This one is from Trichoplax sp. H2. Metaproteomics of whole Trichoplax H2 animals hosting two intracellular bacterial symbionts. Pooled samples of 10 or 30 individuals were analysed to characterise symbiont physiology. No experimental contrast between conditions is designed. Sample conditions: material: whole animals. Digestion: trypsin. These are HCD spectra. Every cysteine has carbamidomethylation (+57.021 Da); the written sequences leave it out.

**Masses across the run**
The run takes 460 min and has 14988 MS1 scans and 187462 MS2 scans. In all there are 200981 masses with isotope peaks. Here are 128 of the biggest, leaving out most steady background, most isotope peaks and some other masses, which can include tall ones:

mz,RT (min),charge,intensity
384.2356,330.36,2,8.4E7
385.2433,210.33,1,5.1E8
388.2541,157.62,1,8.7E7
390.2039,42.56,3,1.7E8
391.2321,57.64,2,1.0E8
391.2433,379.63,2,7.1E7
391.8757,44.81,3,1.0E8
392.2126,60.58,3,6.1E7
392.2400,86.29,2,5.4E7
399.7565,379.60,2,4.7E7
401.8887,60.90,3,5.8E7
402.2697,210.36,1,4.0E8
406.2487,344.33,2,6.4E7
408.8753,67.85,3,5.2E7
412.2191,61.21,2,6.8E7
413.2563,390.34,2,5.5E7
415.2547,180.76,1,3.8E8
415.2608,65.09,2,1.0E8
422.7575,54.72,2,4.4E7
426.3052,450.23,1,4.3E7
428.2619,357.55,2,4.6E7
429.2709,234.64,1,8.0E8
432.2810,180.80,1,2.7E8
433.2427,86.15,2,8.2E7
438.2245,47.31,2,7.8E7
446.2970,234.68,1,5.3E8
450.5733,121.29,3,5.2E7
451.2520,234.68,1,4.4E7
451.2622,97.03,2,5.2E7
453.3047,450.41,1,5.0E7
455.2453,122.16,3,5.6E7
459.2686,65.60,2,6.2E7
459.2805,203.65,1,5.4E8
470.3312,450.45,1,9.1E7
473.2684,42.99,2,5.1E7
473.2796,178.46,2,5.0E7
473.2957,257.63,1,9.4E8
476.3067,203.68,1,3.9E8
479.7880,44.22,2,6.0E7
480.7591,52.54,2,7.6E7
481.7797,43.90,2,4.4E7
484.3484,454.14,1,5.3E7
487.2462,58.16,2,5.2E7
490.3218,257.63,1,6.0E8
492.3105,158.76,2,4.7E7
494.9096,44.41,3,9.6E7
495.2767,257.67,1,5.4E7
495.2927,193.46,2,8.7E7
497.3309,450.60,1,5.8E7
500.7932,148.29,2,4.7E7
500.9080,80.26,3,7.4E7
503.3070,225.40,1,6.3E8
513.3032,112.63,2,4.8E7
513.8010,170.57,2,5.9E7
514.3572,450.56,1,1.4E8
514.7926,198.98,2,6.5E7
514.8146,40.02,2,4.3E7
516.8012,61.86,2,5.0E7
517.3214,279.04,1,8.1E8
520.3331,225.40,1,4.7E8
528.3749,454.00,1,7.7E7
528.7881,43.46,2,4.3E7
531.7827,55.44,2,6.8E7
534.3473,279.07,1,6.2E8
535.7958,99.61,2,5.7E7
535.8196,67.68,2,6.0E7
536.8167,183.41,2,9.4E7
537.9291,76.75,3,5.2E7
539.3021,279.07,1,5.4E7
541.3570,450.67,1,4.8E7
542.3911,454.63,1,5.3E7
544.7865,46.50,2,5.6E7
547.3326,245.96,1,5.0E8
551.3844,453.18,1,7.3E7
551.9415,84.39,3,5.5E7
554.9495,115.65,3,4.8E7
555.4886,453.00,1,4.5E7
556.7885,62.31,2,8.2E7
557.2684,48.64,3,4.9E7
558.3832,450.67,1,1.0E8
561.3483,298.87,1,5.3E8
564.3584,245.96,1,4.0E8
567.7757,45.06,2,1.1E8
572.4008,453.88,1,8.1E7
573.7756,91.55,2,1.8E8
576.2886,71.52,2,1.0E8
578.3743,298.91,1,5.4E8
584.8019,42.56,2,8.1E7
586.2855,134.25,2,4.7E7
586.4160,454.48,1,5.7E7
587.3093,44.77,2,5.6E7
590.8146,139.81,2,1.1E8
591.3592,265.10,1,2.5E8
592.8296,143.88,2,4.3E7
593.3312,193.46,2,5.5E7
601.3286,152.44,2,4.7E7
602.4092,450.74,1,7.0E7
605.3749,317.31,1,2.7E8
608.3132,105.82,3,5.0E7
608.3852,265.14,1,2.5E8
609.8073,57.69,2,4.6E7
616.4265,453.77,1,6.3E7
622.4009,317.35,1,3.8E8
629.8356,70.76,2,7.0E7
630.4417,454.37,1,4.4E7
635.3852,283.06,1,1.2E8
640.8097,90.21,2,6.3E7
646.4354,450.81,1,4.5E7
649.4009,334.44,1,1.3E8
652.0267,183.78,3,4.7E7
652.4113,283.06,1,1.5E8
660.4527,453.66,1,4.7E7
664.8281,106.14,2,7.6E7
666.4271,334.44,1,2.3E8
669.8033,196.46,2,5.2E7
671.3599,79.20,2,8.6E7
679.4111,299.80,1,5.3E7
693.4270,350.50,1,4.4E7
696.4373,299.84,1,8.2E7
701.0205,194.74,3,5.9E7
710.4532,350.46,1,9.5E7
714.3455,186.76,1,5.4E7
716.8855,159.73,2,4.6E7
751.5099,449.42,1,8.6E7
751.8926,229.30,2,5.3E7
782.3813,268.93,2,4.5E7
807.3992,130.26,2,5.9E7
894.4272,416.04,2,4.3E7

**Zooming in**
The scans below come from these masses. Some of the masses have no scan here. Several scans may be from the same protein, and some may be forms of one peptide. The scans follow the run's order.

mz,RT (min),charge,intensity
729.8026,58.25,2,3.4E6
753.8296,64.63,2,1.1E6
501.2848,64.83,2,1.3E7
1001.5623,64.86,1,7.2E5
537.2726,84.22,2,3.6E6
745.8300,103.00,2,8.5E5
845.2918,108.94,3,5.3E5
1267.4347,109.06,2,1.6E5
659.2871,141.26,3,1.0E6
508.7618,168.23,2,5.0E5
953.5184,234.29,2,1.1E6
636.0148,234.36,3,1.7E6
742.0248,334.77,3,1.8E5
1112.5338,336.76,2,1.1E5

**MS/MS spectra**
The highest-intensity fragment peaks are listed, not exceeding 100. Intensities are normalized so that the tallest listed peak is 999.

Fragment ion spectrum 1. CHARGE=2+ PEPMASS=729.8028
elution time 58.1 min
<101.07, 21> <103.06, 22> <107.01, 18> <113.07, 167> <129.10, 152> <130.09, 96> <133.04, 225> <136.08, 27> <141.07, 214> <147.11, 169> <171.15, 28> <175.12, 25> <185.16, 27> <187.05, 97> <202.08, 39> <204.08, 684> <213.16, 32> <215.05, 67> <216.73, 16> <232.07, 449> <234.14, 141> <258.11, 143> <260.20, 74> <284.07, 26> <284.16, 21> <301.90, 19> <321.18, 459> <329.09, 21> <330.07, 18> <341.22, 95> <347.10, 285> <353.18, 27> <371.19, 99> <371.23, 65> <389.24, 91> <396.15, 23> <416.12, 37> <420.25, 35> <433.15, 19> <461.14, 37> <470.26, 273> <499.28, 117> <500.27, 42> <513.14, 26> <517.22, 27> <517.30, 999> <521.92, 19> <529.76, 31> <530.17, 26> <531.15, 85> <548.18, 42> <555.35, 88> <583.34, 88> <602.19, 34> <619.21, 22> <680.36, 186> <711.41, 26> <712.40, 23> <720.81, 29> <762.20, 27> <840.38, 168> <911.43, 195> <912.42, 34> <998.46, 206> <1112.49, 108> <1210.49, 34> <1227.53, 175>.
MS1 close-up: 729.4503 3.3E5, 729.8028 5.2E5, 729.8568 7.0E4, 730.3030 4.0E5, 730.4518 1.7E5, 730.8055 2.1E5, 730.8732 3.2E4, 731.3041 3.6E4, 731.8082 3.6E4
Hits:
1. CADNSACYPVSSK (confidence 0.99)
Source protein: MAM domain-containing protein (TRIADDRAFT_64188, B3S5U0, Trichoplax adhaerens)
Marked peaks:
129.10  y1-H2O
130.09  y1-NH3
133.04  a1
136.08  imm(Y)
147.11  y1
202.08  NS internal
204.08  a2
232.07  b2
234.14  y2
284.16  PVS internal
321.18  y3
329.09  b3-H2O
347.10  b3
371.19  PVSS internal
420.25  y4
433.15  a4
461.14  b4
499.28  y5-H2O
500.27  y5-NH3
517.30  y5
530.17  b5-H2O
531.15  b5-NH3
548.18  b5
602.19  b6-NH3
619.21  b6
680.36  y6
911.43  y8
998.46  y9
1227.53  y11

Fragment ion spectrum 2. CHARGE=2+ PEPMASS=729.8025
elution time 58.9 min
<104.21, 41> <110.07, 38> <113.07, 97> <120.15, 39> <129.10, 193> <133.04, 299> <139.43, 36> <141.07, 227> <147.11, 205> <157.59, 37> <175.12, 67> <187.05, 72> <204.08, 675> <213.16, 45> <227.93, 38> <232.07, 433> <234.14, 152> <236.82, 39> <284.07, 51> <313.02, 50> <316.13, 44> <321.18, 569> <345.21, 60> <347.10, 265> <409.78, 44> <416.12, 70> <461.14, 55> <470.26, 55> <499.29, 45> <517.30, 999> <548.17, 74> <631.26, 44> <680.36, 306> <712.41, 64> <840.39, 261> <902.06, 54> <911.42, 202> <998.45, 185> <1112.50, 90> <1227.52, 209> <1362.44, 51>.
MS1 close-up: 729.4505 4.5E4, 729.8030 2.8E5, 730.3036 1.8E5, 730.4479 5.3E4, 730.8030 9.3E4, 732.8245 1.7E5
Same precursor as scan 1. Shared peaks include scan 1's y1, y2, y3, y5, y6, y8, y9 and y11.
Hits:
1. CADNSACYPVSSK (confidence 0.99)
Source protein: MAM domain-containing protein (TRIADDRAFT_64188, B3S5U0, Trichoplax adhaerens)
Marked peaks:
129.10  y1-H2O
133.04  a1
147.11  y1
204.08  a2
232.07  b2
234.14  y2
321.18  y3
347.10  b3
461.14  b4
499.29  y5-H2O
517.30  y5
548.17  b5
680.36  y6
840.39  y7
911.42  y8
998.45  y9
1112.50  y10
1227.52  y11

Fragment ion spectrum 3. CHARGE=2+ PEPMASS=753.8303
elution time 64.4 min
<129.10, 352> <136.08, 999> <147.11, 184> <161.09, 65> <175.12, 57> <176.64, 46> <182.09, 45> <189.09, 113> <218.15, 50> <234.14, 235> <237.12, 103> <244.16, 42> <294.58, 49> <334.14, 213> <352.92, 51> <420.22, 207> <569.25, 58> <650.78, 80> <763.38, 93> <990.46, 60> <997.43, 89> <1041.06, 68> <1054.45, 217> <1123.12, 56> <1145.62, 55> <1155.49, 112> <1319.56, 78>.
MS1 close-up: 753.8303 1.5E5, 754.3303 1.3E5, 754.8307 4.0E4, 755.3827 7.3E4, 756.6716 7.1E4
Hits:
1. TSYTGSM(ox)SQQWSK (confidence 0.99)
Source protein: MAM domain-containing protein (TRIADDRAFT_64188, B3S5U0, Trichoplax adhaerens)
Marked peaks:
129.10  y1-H2O
136.08  imm(Y)
147.11  y1
161.09  a2
189.09  b2
234.14  y2
334.14  b3-H2O
420.22  y3
569.25  y10-H2O++
650.78  y11-H2O++
763.38  y6
990.46  y9-CH4SO
997.43  y8
1054.45  y9
1155.49  y10

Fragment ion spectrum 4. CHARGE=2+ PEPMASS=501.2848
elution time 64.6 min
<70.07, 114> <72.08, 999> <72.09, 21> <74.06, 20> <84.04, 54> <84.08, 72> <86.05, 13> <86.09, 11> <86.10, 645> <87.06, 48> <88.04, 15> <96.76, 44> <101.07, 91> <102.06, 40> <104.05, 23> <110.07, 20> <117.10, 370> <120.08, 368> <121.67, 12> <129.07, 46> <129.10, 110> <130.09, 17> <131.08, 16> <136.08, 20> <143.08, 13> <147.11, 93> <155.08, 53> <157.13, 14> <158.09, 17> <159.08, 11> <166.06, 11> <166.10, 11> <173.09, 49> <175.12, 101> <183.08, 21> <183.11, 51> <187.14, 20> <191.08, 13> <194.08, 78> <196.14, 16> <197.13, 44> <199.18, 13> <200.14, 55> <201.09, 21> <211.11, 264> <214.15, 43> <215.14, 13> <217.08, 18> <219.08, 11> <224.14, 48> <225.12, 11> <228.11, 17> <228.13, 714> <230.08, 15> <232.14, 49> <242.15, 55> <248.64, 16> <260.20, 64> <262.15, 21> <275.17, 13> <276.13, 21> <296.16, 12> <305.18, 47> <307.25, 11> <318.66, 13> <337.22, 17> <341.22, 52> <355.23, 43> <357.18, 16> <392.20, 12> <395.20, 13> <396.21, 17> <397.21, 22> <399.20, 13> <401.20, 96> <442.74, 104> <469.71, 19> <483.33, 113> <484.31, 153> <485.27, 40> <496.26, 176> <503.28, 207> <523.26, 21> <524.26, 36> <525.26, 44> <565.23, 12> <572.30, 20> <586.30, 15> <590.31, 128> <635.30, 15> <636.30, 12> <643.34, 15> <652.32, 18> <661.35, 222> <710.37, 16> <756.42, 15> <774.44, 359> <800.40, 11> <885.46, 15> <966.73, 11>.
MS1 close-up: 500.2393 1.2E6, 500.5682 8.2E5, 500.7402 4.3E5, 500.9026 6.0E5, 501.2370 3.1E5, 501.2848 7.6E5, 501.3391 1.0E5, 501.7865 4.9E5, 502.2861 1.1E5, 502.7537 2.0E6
Hits:
1. VQIASPTGTK (confidence 0.99)
Source protein: MAM domain-containing protein (TRIADDRAFT_64188, B3S5U0, Trichoplax adhaerens)
Marked peaks:
70.07  imm(P)
72.08  imm(V)
74.06  imm(T)
84.04  imm(Q-NH3)
84.08  imm(K-NH3)
86.10  imm(L/I)
101.07  imm(Q)
129.10  y1-H2O
130.09  y1-NH3
131.08  AS-CO internal
147.11  y1
159.08  AS internal
200.14  a2
211.11  b2-NH3
214.15  QI-CO internal
228.13  b2
242.15  QI internal
305.18  y3
341.22  b3
357.18  ASPT internal
442.74  y9-H2O++
485.27  y5-H2O
503.28  y5
572.30  y6-H2O
590.31  y6
643.34  y7-H2O
661.35  y7
774.44  y8

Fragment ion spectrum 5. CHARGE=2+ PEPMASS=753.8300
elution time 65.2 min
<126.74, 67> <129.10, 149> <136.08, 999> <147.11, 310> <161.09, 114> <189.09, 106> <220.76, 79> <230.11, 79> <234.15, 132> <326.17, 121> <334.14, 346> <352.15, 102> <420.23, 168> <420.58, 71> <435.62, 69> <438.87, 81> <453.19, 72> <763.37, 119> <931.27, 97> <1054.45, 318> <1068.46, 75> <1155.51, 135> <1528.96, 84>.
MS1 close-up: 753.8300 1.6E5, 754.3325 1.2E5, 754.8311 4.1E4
Same precursor as scan 3. Shared peaks include that scan's b2, y1, y2, y3, y6, y9 and y10.
Hits:
1. TSYTGSM(ox)SQQWSK (confidence 0.99)
Source protein: MAM domain-containing protein (TRIADDRAFT_64188, B3S5U0, Trichoplax adhaerens)
Marked peaks:
129.10  y1-H2O
136.08  imm(Y)
147.11  y1
161.09  a2
189.09  b2
234.15  y2
334.14  b3-H2O
352.15  b3
420.23  y3
763.37  y6
1054.45  y9
1155.51  y10

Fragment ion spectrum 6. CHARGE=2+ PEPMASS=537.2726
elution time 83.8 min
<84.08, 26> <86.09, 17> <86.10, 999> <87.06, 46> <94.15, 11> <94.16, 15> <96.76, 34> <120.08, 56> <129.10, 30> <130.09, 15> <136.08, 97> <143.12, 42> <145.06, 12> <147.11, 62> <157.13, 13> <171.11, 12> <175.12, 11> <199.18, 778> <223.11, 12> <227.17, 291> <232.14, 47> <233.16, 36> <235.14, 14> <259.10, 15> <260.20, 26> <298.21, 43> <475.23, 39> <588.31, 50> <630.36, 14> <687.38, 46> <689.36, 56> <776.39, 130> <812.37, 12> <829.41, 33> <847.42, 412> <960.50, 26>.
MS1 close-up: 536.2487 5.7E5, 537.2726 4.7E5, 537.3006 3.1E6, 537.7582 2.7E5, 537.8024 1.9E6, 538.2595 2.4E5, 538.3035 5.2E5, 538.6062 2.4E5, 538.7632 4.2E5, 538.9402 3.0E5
Hits:
1. SGNQGPSWIK (confidence 0.99)
Source protein: MAM domain-containing protein (TRIADDRAFT_64188, B3S5U0, Trichoplax adhaerens)
Marked peaks:
84.08  imm(K-NH3)
86.10  imm(L/I)
87.06  imm(N)
129.10  y1-H2O
130.09  y1-NH3
145.06  b2
147.11  y1
259.10  b3
260.20  y2
630.36  y5
687.38  y6
Further peaks fit a co-eluting peptide: IIASTLNEGR (2+, m/z 537.30): y1 175.12, b2 227.17, y2 232.14, b3 298.21, y4 475.23, y5 588.31, y6 689.36, y7 776.39, y8 847.42, y9 960.50

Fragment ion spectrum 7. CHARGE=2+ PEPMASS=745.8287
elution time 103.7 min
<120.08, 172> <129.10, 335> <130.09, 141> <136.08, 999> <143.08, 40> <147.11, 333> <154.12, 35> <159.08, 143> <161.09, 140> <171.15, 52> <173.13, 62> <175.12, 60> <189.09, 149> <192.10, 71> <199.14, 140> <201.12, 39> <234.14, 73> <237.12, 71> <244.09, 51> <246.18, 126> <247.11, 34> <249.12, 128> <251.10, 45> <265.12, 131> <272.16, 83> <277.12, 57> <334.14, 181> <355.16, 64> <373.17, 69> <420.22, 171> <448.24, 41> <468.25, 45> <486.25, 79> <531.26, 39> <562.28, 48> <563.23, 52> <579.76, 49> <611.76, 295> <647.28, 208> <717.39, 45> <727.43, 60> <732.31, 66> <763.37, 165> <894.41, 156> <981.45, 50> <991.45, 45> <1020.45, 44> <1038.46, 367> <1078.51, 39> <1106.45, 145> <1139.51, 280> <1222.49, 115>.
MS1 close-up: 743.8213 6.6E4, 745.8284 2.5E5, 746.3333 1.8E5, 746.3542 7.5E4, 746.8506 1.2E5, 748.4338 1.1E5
Compared with scan 5, the neutral mass is about 16.00 Da lighter. The peaks in common include scan 5's b2, y1, y2, y3 and y6. Shifted by that mass: that scan's y9 to 1038.46, y10 to 1139.51.
Hits:
1. TSYTGSMSQQWSK (confidence 0.90)
Source protein: MAM domain-containing protein (TRIADDRAFT_64188, B3S5U0, Trichoplax adhaerens)
Marked peaks:
129.10  y1-H2O
130.09  y1-NH3
136.08  imm(Y)
147.11  y1
159.08  TG internal
161.09  a2
189.09  b2
234.14  y2
237.12  YT-CO internal
247.11  YT-H2O internal
251.10  SY internal
265.12  YT internal
334.14  b3-H2O
420.22  y3
531.26  y4-NH3
763.37  y6
894.41  y7
981.45  y8
1020.45  y9-H2O
1038.46  y9
1139.51  y10

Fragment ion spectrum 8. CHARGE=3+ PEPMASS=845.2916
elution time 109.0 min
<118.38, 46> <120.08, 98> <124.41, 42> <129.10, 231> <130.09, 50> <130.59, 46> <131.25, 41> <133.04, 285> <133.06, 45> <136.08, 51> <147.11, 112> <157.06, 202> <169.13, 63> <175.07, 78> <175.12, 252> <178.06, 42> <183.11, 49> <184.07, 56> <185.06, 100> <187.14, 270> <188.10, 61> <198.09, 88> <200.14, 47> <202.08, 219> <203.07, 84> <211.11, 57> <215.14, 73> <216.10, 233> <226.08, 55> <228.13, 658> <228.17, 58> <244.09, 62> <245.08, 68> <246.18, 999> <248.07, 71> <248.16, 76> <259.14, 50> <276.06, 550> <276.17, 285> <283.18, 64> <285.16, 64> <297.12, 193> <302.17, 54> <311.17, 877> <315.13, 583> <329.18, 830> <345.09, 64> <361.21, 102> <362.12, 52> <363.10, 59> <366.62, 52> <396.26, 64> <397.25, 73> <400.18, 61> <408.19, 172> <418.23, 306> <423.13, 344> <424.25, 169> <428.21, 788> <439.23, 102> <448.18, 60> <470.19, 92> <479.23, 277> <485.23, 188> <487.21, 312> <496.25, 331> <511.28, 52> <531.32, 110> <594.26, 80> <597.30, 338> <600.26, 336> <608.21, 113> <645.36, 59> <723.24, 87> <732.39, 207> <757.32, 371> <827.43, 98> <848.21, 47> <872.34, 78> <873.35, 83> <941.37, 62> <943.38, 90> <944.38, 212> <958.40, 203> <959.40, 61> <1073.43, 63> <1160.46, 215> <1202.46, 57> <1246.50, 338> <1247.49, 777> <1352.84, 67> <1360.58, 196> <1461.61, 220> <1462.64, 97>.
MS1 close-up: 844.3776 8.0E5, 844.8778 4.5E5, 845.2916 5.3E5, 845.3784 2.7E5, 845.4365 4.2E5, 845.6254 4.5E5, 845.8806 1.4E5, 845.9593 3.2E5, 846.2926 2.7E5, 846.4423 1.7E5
Hits:
1. CDFGQDCCDSSDENSCTGYTR (confidence 0.99)
Source protein: MAM domain-containing protein (TRIADDRAFT_64188, B3S5U0, Trichoplax adhaerens)
Marked peaks:
120.08  imm(F)
133.04  a1
136.08  imm(Y)
175.12  y1
248.07  a2
259.14  y2-NH3
276.06  b2
276.17  y2
345.09  CDS-H2O internal
363.10  CDS internal
423.13  b3
439.23  y3
448.18  DFGQ internal
479.23  y4-NH3
496.25  y4
597.30  y5
608.21  b5
723.24  b6
941.37  y8-NH3
958.40  y8
Further peaks fit a co-eluting peptide: INTISSEADYDACTK (2+, m/z 844.38): y1 147.11, b2 228.13, y2 248.16, b3 329.18, y3 408.19, y6 757.32, y7 872.34, y8 943.38

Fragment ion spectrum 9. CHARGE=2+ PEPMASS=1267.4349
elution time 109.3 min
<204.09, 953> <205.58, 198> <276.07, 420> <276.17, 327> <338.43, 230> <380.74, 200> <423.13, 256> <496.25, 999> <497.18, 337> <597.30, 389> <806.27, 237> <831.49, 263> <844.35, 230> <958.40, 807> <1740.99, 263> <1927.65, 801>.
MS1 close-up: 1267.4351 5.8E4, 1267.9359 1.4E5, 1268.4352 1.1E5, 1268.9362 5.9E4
The same neutral mass as scan 8, in a different charge state and at about the same time. The peaks in common include that scan's b2, b3, y2, y4, y5 and y8.
Hits:
1. CDFGQDCCDSSDENSCTGYTR (confidence 0.90)
Source protein: MAM domain-containing protein (TRIADDRAFT_64188, B3S5U0, Trichoplax adhaerens)
Marked peaks:
276.07  b2
276.17  y2
423.13  b3
496.25  y4
597.30  y5
958.40  y8

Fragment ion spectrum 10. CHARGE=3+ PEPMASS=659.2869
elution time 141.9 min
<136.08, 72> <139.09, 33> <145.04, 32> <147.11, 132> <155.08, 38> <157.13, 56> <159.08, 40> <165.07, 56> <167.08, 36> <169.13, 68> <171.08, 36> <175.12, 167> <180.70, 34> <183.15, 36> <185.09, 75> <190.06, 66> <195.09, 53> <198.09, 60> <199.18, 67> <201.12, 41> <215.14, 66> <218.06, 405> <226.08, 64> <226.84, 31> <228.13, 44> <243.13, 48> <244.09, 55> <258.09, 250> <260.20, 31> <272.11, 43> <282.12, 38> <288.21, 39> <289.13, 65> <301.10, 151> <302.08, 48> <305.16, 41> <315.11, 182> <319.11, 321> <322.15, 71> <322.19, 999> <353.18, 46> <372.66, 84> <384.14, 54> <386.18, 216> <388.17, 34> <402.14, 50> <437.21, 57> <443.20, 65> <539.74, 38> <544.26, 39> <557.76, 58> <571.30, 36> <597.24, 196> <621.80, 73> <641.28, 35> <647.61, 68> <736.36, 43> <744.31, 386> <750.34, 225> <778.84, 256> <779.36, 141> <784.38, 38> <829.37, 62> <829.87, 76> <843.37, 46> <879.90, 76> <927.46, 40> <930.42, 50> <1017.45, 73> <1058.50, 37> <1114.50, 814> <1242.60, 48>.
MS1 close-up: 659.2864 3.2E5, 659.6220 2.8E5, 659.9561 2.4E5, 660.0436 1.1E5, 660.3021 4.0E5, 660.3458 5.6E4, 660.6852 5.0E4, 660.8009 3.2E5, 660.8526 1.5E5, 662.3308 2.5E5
Hits:
1. CGTTGPCKPSSVFCDFR (confidence 0.99)
Source protein: MAM domain-containing protein (TRIADDRAFT_64188, B3S5U0, Trichoplax adhaerens)
Marked peaks:
155.08  GP internal
159.08  GT internal
167.08  PS-H2O internal
175.12  y1
185.09  PS internal
190.06  a2
218.06  b2
258.09  PC internal
289.13  CK internal
301.10  b3-H2O
305.16  y2-NH3
315.11  GPC internal
319.11  b3
322.19  y2
372.66  y5++
386.18  PCK internal
402.14  b4-H2O
437.21  y3
443.20  GPCK internal
557.76  y9++
597.24  y4
621.80  y10++
744.31  y5
750.34  y12++
778.84  y13++
829.37  y14++
829.87  y14++ isotope
843.37  y6
879.90  y15++
930.42  y7
1017.45  y8
1114.50  y9
1242.60  y10

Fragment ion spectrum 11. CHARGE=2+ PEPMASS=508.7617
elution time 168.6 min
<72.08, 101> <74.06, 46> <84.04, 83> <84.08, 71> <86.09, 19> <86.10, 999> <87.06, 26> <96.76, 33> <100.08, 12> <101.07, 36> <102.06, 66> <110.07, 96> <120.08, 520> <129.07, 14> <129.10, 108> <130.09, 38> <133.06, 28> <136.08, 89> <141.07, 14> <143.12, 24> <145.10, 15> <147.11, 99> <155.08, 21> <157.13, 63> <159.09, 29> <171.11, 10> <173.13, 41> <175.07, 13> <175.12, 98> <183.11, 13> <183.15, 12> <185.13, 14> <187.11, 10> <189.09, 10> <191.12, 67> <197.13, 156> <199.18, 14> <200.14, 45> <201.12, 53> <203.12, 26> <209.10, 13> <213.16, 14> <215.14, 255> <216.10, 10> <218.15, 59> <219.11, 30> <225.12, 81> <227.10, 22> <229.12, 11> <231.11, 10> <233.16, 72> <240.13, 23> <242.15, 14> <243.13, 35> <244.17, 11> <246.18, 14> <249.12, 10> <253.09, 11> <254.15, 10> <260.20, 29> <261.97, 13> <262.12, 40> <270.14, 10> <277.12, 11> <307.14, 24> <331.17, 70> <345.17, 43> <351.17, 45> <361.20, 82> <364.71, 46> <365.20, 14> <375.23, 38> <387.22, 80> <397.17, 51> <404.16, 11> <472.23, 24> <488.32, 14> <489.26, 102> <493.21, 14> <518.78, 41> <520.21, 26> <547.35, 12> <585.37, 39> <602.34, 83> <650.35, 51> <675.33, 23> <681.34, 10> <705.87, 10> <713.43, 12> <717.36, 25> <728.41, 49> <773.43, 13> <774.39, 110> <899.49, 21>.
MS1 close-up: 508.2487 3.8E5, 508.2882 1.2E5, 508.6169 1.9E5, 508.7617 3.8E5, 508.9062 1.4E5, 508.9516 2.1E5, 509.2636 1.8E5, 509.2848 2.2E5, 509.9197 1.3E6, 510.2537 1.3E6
Hits:
1. ELGDIQWR (confidence 0.99)
Source protein: MAM domain-containing protein (TRIADDRAFT_64188, B3S5U0, Trichoplax adhaerens)
Marked peaks:
84.04  imm(E-H2O)
86.10  imm(L/I)
101.07  imm(Q)
102.06  a1
159.09  imm(W)
175.12  y1
215.14  a2
225.12  b2-H2O
243.13  b2
361.20  y2
397.17  b4-H2O
472.23  y3-NH3
489.26  y3
602.34  y4
717.36  y5
774.39  y6

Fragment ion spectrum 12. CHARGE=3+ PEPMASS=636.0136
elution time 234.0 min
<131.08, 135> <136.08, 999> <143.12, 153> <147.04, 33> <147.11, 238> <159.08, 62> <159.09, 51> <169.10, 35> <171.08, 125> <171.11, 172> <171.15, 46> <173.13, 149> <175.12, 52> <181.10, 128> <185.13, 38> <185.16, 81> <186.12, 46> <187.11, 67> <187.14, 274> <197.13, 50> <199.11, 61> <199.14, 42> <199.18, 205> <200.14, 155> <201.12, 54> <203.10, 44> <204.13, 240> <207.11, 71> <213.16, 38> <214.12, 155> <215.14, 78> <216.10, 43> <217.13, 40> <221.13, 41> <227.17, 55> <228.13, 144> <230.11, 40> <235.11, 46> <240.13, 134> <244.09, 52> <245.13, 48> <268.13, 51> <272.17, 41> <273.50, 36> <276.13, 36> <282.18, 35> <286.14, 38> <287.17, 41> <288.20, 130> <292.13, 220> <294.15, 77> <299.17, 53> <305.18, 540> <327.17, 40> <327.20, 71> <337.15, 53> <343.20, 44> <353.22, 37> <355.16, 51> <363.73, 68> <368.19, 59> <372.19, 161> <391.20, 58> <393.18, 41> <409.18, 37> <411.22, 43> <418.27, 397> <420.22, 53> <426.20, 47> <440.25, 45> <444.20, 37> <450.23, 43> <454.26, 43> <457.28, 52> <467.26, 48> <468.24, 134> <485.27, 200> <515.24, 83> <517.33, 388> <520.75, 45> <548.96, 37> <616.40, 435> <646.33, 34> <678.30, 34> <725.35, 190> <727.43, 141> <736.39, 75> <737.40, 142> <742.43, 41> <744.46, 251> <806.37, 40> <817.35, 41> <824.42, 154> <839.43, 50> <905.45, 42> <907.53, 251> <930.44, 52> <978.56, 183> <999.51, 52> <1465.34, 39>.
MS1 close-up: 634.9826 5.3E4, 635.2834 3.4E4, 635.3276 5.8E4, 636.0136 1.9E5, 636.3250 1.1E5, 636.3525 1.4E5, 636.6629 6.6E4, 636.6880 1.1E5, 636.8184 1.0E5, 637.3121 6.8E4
Hits:
1. ASVNLPTSSAAYQVVITGK (confidence 0.99)
Source protein: MAM domain-containing protein (TRIADDRAFT_64188, B3S5U0, Trichoplax adhaerens)
Marked peaks:
131.08  a2
136.08  imm(Y)
147.11  y1
159.08  b2
171.11  PT-CO internal
171.15  VV-CO internal
181.10  PT-H2O internal
185.16  VI-CO internal
186.12  y2-H2O
187.11  y2-NH3
187.14  IT-CO internal
197.13  IT-H2O internal
199.11  PT internal
199.14  VV internal
200.14  NL-CO internal
201.12  y4-NH3++
204.13  y2
207.11  AY-CO internal
213.16  VI internal
214.12  VN internal
215.14  IT internal
228.13  NL internal
230.11  SAA internal
235.11  AY internal
240.13  b3-H2O
268.13  PTS-H2O internal
286.14  PTS internal
287.17  y3-H2O
292.13  YQ internal
305.18  y3
327.20  VNL internal
355.16  b4-NH3
363.73  y7-H2O++
372.19  b4
391.20  YQV internal
418.27  y4
454.26  y8++
467.26  b5-H2O
468.24  b5-NH3
485.27  b5
515.24  PTSSAA internal
517.33  y5
616.40  y6
727.43  y7-NH3
744.46  y7
839.43  b9-H2O
907.53  y8
978.56  y9
999.51  b11

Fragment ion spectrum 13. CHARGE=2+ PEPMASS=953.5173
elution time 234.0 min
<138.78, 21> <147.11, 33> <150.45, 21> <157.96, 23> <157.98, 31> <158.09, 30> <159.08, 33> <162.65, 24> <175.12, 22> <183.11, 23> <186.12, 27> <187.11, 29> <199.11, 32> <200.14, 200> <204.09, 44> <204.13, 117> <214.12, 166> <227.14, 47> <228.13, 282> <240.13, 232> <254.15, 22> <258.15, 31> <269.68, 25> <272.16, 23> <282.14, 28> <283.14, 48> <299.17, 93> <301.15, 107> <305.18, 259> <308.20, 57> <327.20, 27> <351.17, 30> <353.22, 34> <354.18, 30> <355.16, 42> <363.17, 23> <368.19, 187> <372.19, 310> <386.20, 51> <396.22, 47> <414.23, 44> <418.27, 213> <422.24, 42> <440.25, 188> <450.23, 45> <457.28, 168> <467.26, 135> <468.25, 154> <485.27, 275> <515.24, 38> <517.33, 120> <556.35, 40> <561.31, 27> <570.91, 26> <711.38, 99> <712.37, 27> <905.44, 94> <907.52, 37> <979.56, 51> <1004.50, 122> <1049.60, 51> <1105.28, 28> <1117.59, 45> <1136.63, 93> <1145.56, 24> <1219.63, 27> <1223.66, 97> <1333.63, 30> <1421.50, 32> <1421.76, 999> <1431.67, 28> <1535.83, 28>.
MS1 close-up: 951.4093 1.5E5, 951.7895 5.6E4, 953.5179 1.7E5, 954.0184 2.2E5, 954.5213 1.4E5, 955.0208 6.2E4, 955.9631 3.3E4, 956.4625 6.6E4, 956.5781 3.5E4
The same neutral mass as scan 12, in a different charge state and at about the same time. The peaks in common include scan 12's b4, b5, y1, y2, y3, y4, y5 and y8.
Hits:
1. ASVNLPTSSAAYQVVITGK (confidence 0.99)
Source protein: MAM domain-containing protein (TRIADDRAFT_64188, B3S5U0, Trichoplax adhaerens)
Marked peaks:
147.11  y1
159.08  b2
186.12  y2-H2O
187.11  y2-NH3
199.11  PT internal
200.14  NL-CO internal
204.13  y2
214.12  VN internal
228.13  NL internal
240.13  b3-H2O
254.15  ITG-H2O internal
258.15  b3
272.16  ITG internal
283.14  SVN-H2O internal
301.15  SVN internal
305.18  y3
327.20  VNL internal
354.18  b4-H2O
355.16  b4-NH3
363.17  AYQ internal
372.19  b4
414.23  SVNL internal
418.27  y4
457.28  a5
467.26  b5-H2O
468.25  b5-NH3
485.27  b5
515.24  PTSSAA internal
517.33  y5
711.38  y14++
907.52  y8
1049.60  y10
1136.63  y11
1145.56  b12-NH3
1223.66  y12
1421.76  y14

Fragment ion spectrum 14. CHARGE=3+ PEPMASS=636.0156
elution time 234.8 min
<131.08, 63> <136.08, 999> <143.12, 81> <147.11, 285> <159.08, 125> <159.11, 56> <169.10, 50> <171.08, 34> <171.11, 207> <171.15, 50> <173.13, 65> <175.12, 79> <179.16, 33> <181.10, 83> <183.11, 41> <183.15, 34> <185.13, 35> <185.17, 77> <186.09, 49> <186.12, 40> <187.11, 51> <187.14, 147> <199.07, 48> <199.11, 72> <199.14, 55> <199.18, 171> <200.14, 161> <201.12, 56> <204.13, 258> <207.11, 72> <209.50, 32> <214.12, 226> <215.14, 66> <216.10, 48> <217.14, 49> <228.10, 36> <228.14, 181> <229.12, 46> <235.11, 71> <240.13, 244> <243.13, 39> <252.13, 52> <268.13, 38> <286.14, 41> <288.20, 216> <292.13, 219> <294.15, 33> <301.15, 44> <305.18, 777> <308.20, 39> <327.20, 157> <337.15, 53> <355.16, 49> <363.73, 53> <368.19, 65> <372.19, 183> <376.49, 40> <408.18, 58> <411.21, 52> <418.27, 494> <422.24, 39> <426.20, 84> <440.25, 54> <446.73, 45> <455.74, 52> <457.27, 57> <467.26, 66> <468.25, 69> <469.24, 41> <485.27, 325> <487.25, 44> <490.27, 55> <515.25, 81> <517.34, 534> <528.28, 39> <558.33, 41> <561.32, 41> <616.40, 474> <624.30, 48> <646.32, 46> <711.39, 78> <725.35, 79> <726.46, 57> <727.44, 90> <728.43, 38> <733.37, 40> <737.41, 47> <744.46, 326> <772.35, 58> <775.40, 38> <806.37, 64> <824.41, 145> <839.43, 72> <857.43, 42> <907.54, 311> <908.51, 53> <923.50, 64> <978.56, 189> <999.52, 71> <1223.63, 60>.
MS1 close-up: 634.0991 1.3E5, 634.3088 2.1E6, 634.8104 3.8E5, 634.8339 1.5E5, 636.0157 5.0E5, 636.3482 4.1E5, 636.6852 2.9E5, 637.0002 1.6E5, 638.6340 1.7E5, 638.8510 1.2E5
The same neutral mass as scan 13, at another charge. The peaks in common include scan 13's b5, y1, y2, y3, y4, y5, y8 and y14++.
Hits:
1. ASVNLPTSSAAYQVVITGK (confidence 0.99)
Source protein: MAM domain-containing protein (TRIADDRAFT_64188, B3S5U0, Trichoplax adhaerens)
Marked peaks:
131.08  a2
136.08  imm(Y)
147.11  y1
159.08  b2
171.11  PT-CO internal
171.15  VV-CO internal
181.10  PT-H2O internal
186.12  y2-H2O
187.11  y2-NH3
187.14  IT-CO internal
199.11  PT internal
199.14  VV internal
200.14  NL-CO internal
201.12  y4-NH3++
204.13  y2
207.11  AY-CO internal
214.12  VN internal
215.14  IT internal
228.14  NL internal
235.11  AY internal
240.13  b3-H2O
268.13  PTS-H2O internal
286.14  PTS internal
292.13  YQ internal
301.15  SVN internal
305.18  y3
327.20  VNL internal
355.16  b4-NH3
363.73  y7-H2O++
372.19  b4
418.27  y4
457.27  a5
467.26  b5-H2O
468.25  b5-NH3
485.27  b5
490.27  YQVV internal
515.25  PTSSAA internal
517.34  y5
616.40  y6
711.39  y14++
726.46  y7-H2O
727.44  y7-NH3
744.46  y7
839.43  b9-H2O
857.43  b9
907.54  y8
978.56  y9
999.52  b11

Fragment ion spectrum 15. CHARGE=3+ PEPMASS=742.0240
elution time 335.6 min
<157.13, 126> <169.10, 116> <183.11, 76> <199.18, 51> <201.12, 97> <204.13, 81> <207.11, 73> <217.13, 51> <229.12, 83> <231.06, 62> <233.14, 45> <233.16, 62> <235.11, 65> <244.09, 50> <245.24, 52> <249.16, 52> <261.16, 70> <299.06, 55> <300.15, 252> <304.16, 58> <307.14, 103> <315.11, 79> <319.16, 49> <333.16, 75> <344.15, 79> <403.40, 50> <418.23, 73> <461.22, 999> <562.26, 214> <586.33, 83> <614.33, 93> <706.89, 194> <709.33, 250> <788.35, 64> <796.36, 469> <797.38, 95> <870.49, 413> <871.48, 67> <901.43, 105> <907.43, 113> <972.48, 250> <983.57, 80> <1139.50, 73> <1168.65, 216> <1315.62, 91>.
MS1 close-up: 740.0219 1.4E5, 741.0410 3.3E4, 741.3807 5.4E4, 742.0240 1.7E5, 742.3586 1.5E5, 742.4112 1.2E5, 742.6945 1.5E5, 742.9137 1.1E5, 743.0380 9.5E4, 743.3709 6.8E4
Hits:
1. VGPSFQGDIAIDDISFTPGCK (confidence 0.99)
Source protein: MAM domain-containing protein (TRIADDRAFT_64188, B3S5U0, Trichoplax adhaerens)
Marked peaks:
183.11  IS-H2O internal
201.12  IS internal
207.11  SF-CO internal
229.12  DI internal
231.06  DD internal
235.11  SF internal
300.15  DIA internal
307.14  y2
315.11  PGC internal
333.16  FQG internal
344.15  IDD internal
461.22  y4
562.26  y5
709.33  y6
788.35  b8
796.36  y7
901.43  b9
972.48  b10
1139.50  y10
1315.62  b13
Further peaks fit a co-eluting peptide: APFGQLPILEVDGK (2+, m/z 742.41): b2 169.10, y2 204.13, y3 319.16, y4 418.23, b6 614.33, y8 870.49, y11 1168.65

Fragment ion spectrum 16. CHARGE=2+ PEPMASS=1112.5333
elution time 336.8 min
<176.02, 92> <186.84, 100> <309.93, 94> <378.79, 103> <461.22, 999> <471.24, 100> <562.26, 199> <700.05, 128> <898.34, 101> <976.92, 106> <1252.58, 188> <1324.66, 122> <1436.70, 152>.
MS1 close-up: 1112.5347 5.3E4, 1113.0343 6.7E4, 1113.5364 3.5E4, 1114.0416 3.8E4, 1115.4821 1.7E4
Hits:
1. VGPSFQGDIAIDDISFTPGCK (confidence 0.60)
Source protein: MAM domain-containing protein (TRIADDRAFT_64188, B3S5U0, Trichoplax adhaerens), if the peptide is right
Marked peaks:
461.22  y4
562.26  y5
1252.58  y11
1436.70  y13

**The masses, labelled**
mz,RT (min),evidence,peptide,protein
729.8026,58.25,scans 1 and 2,CADNSACYPVSSK,MAM domain-containing protein (B3S5U0)
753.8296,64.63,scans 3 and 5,TSYTGSM(ox)SQQWSK,MAM domain-containing protein (B3S5U0)
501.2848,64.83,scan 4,VQIASPTGTK,MAM domain-containing protein (B3S5U0)
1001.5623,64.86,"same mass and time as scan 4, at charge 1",VQIASPTGTK,MAM domain-containing protein (B3S5U0)
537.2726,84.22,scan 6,SGNQGPSWIK,MAM domain-containing protein (B3S5U0)
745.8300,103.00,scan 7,TSYTGSMSQQWSK,MAM domain-containing protein (B3S5U0)
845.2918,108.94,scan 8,CDFGQDCCDSSDENSCTGYTR,MAM domain-containing protein (B3S5U0)
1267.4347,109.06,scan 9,CDFGQDCCDSSDENSCTGYTR,MAM domain-containing protein (B3S5U0)
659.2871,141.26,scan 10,CGTTGPCKPSSVFCDFR,MAM domain-containing protein (B3S5U0)
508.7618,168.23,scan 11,ELGDIQWR,MAM domain-containing protein (B3S5U0)
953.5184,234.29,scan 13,ASVNLPTSSAAYQVVITGK,MAM domain-containing protein (B3S5U0)
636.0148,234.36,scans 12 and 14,ASVNLPTSSAAYQVVITGK,MAM domain-containing protein (B3S5U0)
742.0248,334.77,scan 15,VGPSFQGDIAIDDISFTPGCK,MAM domain-containing protein (B3S5U0)
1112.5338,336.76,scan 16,VGPSFQGDIAIDDISFTPGCK (uncertain),"MAM domain-containing protein (B3S5U0), if the peptide is right"

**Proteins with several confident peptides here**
- Scans 1, 2, 3, 4, 5, 6, 7, 8, 9, 10, 11, 12, 13, 14 and 15: 9 peptides of MAM domain-containing protein (TRIADDRAFT_64188, B3S5U0, Trichoplax adhaerens). These scans cover residues 1857-1873, 1903-1910, 1980-1989, 2059-2092 and 2190-2252 of its 4197 residues. Scan 16 may belong here too.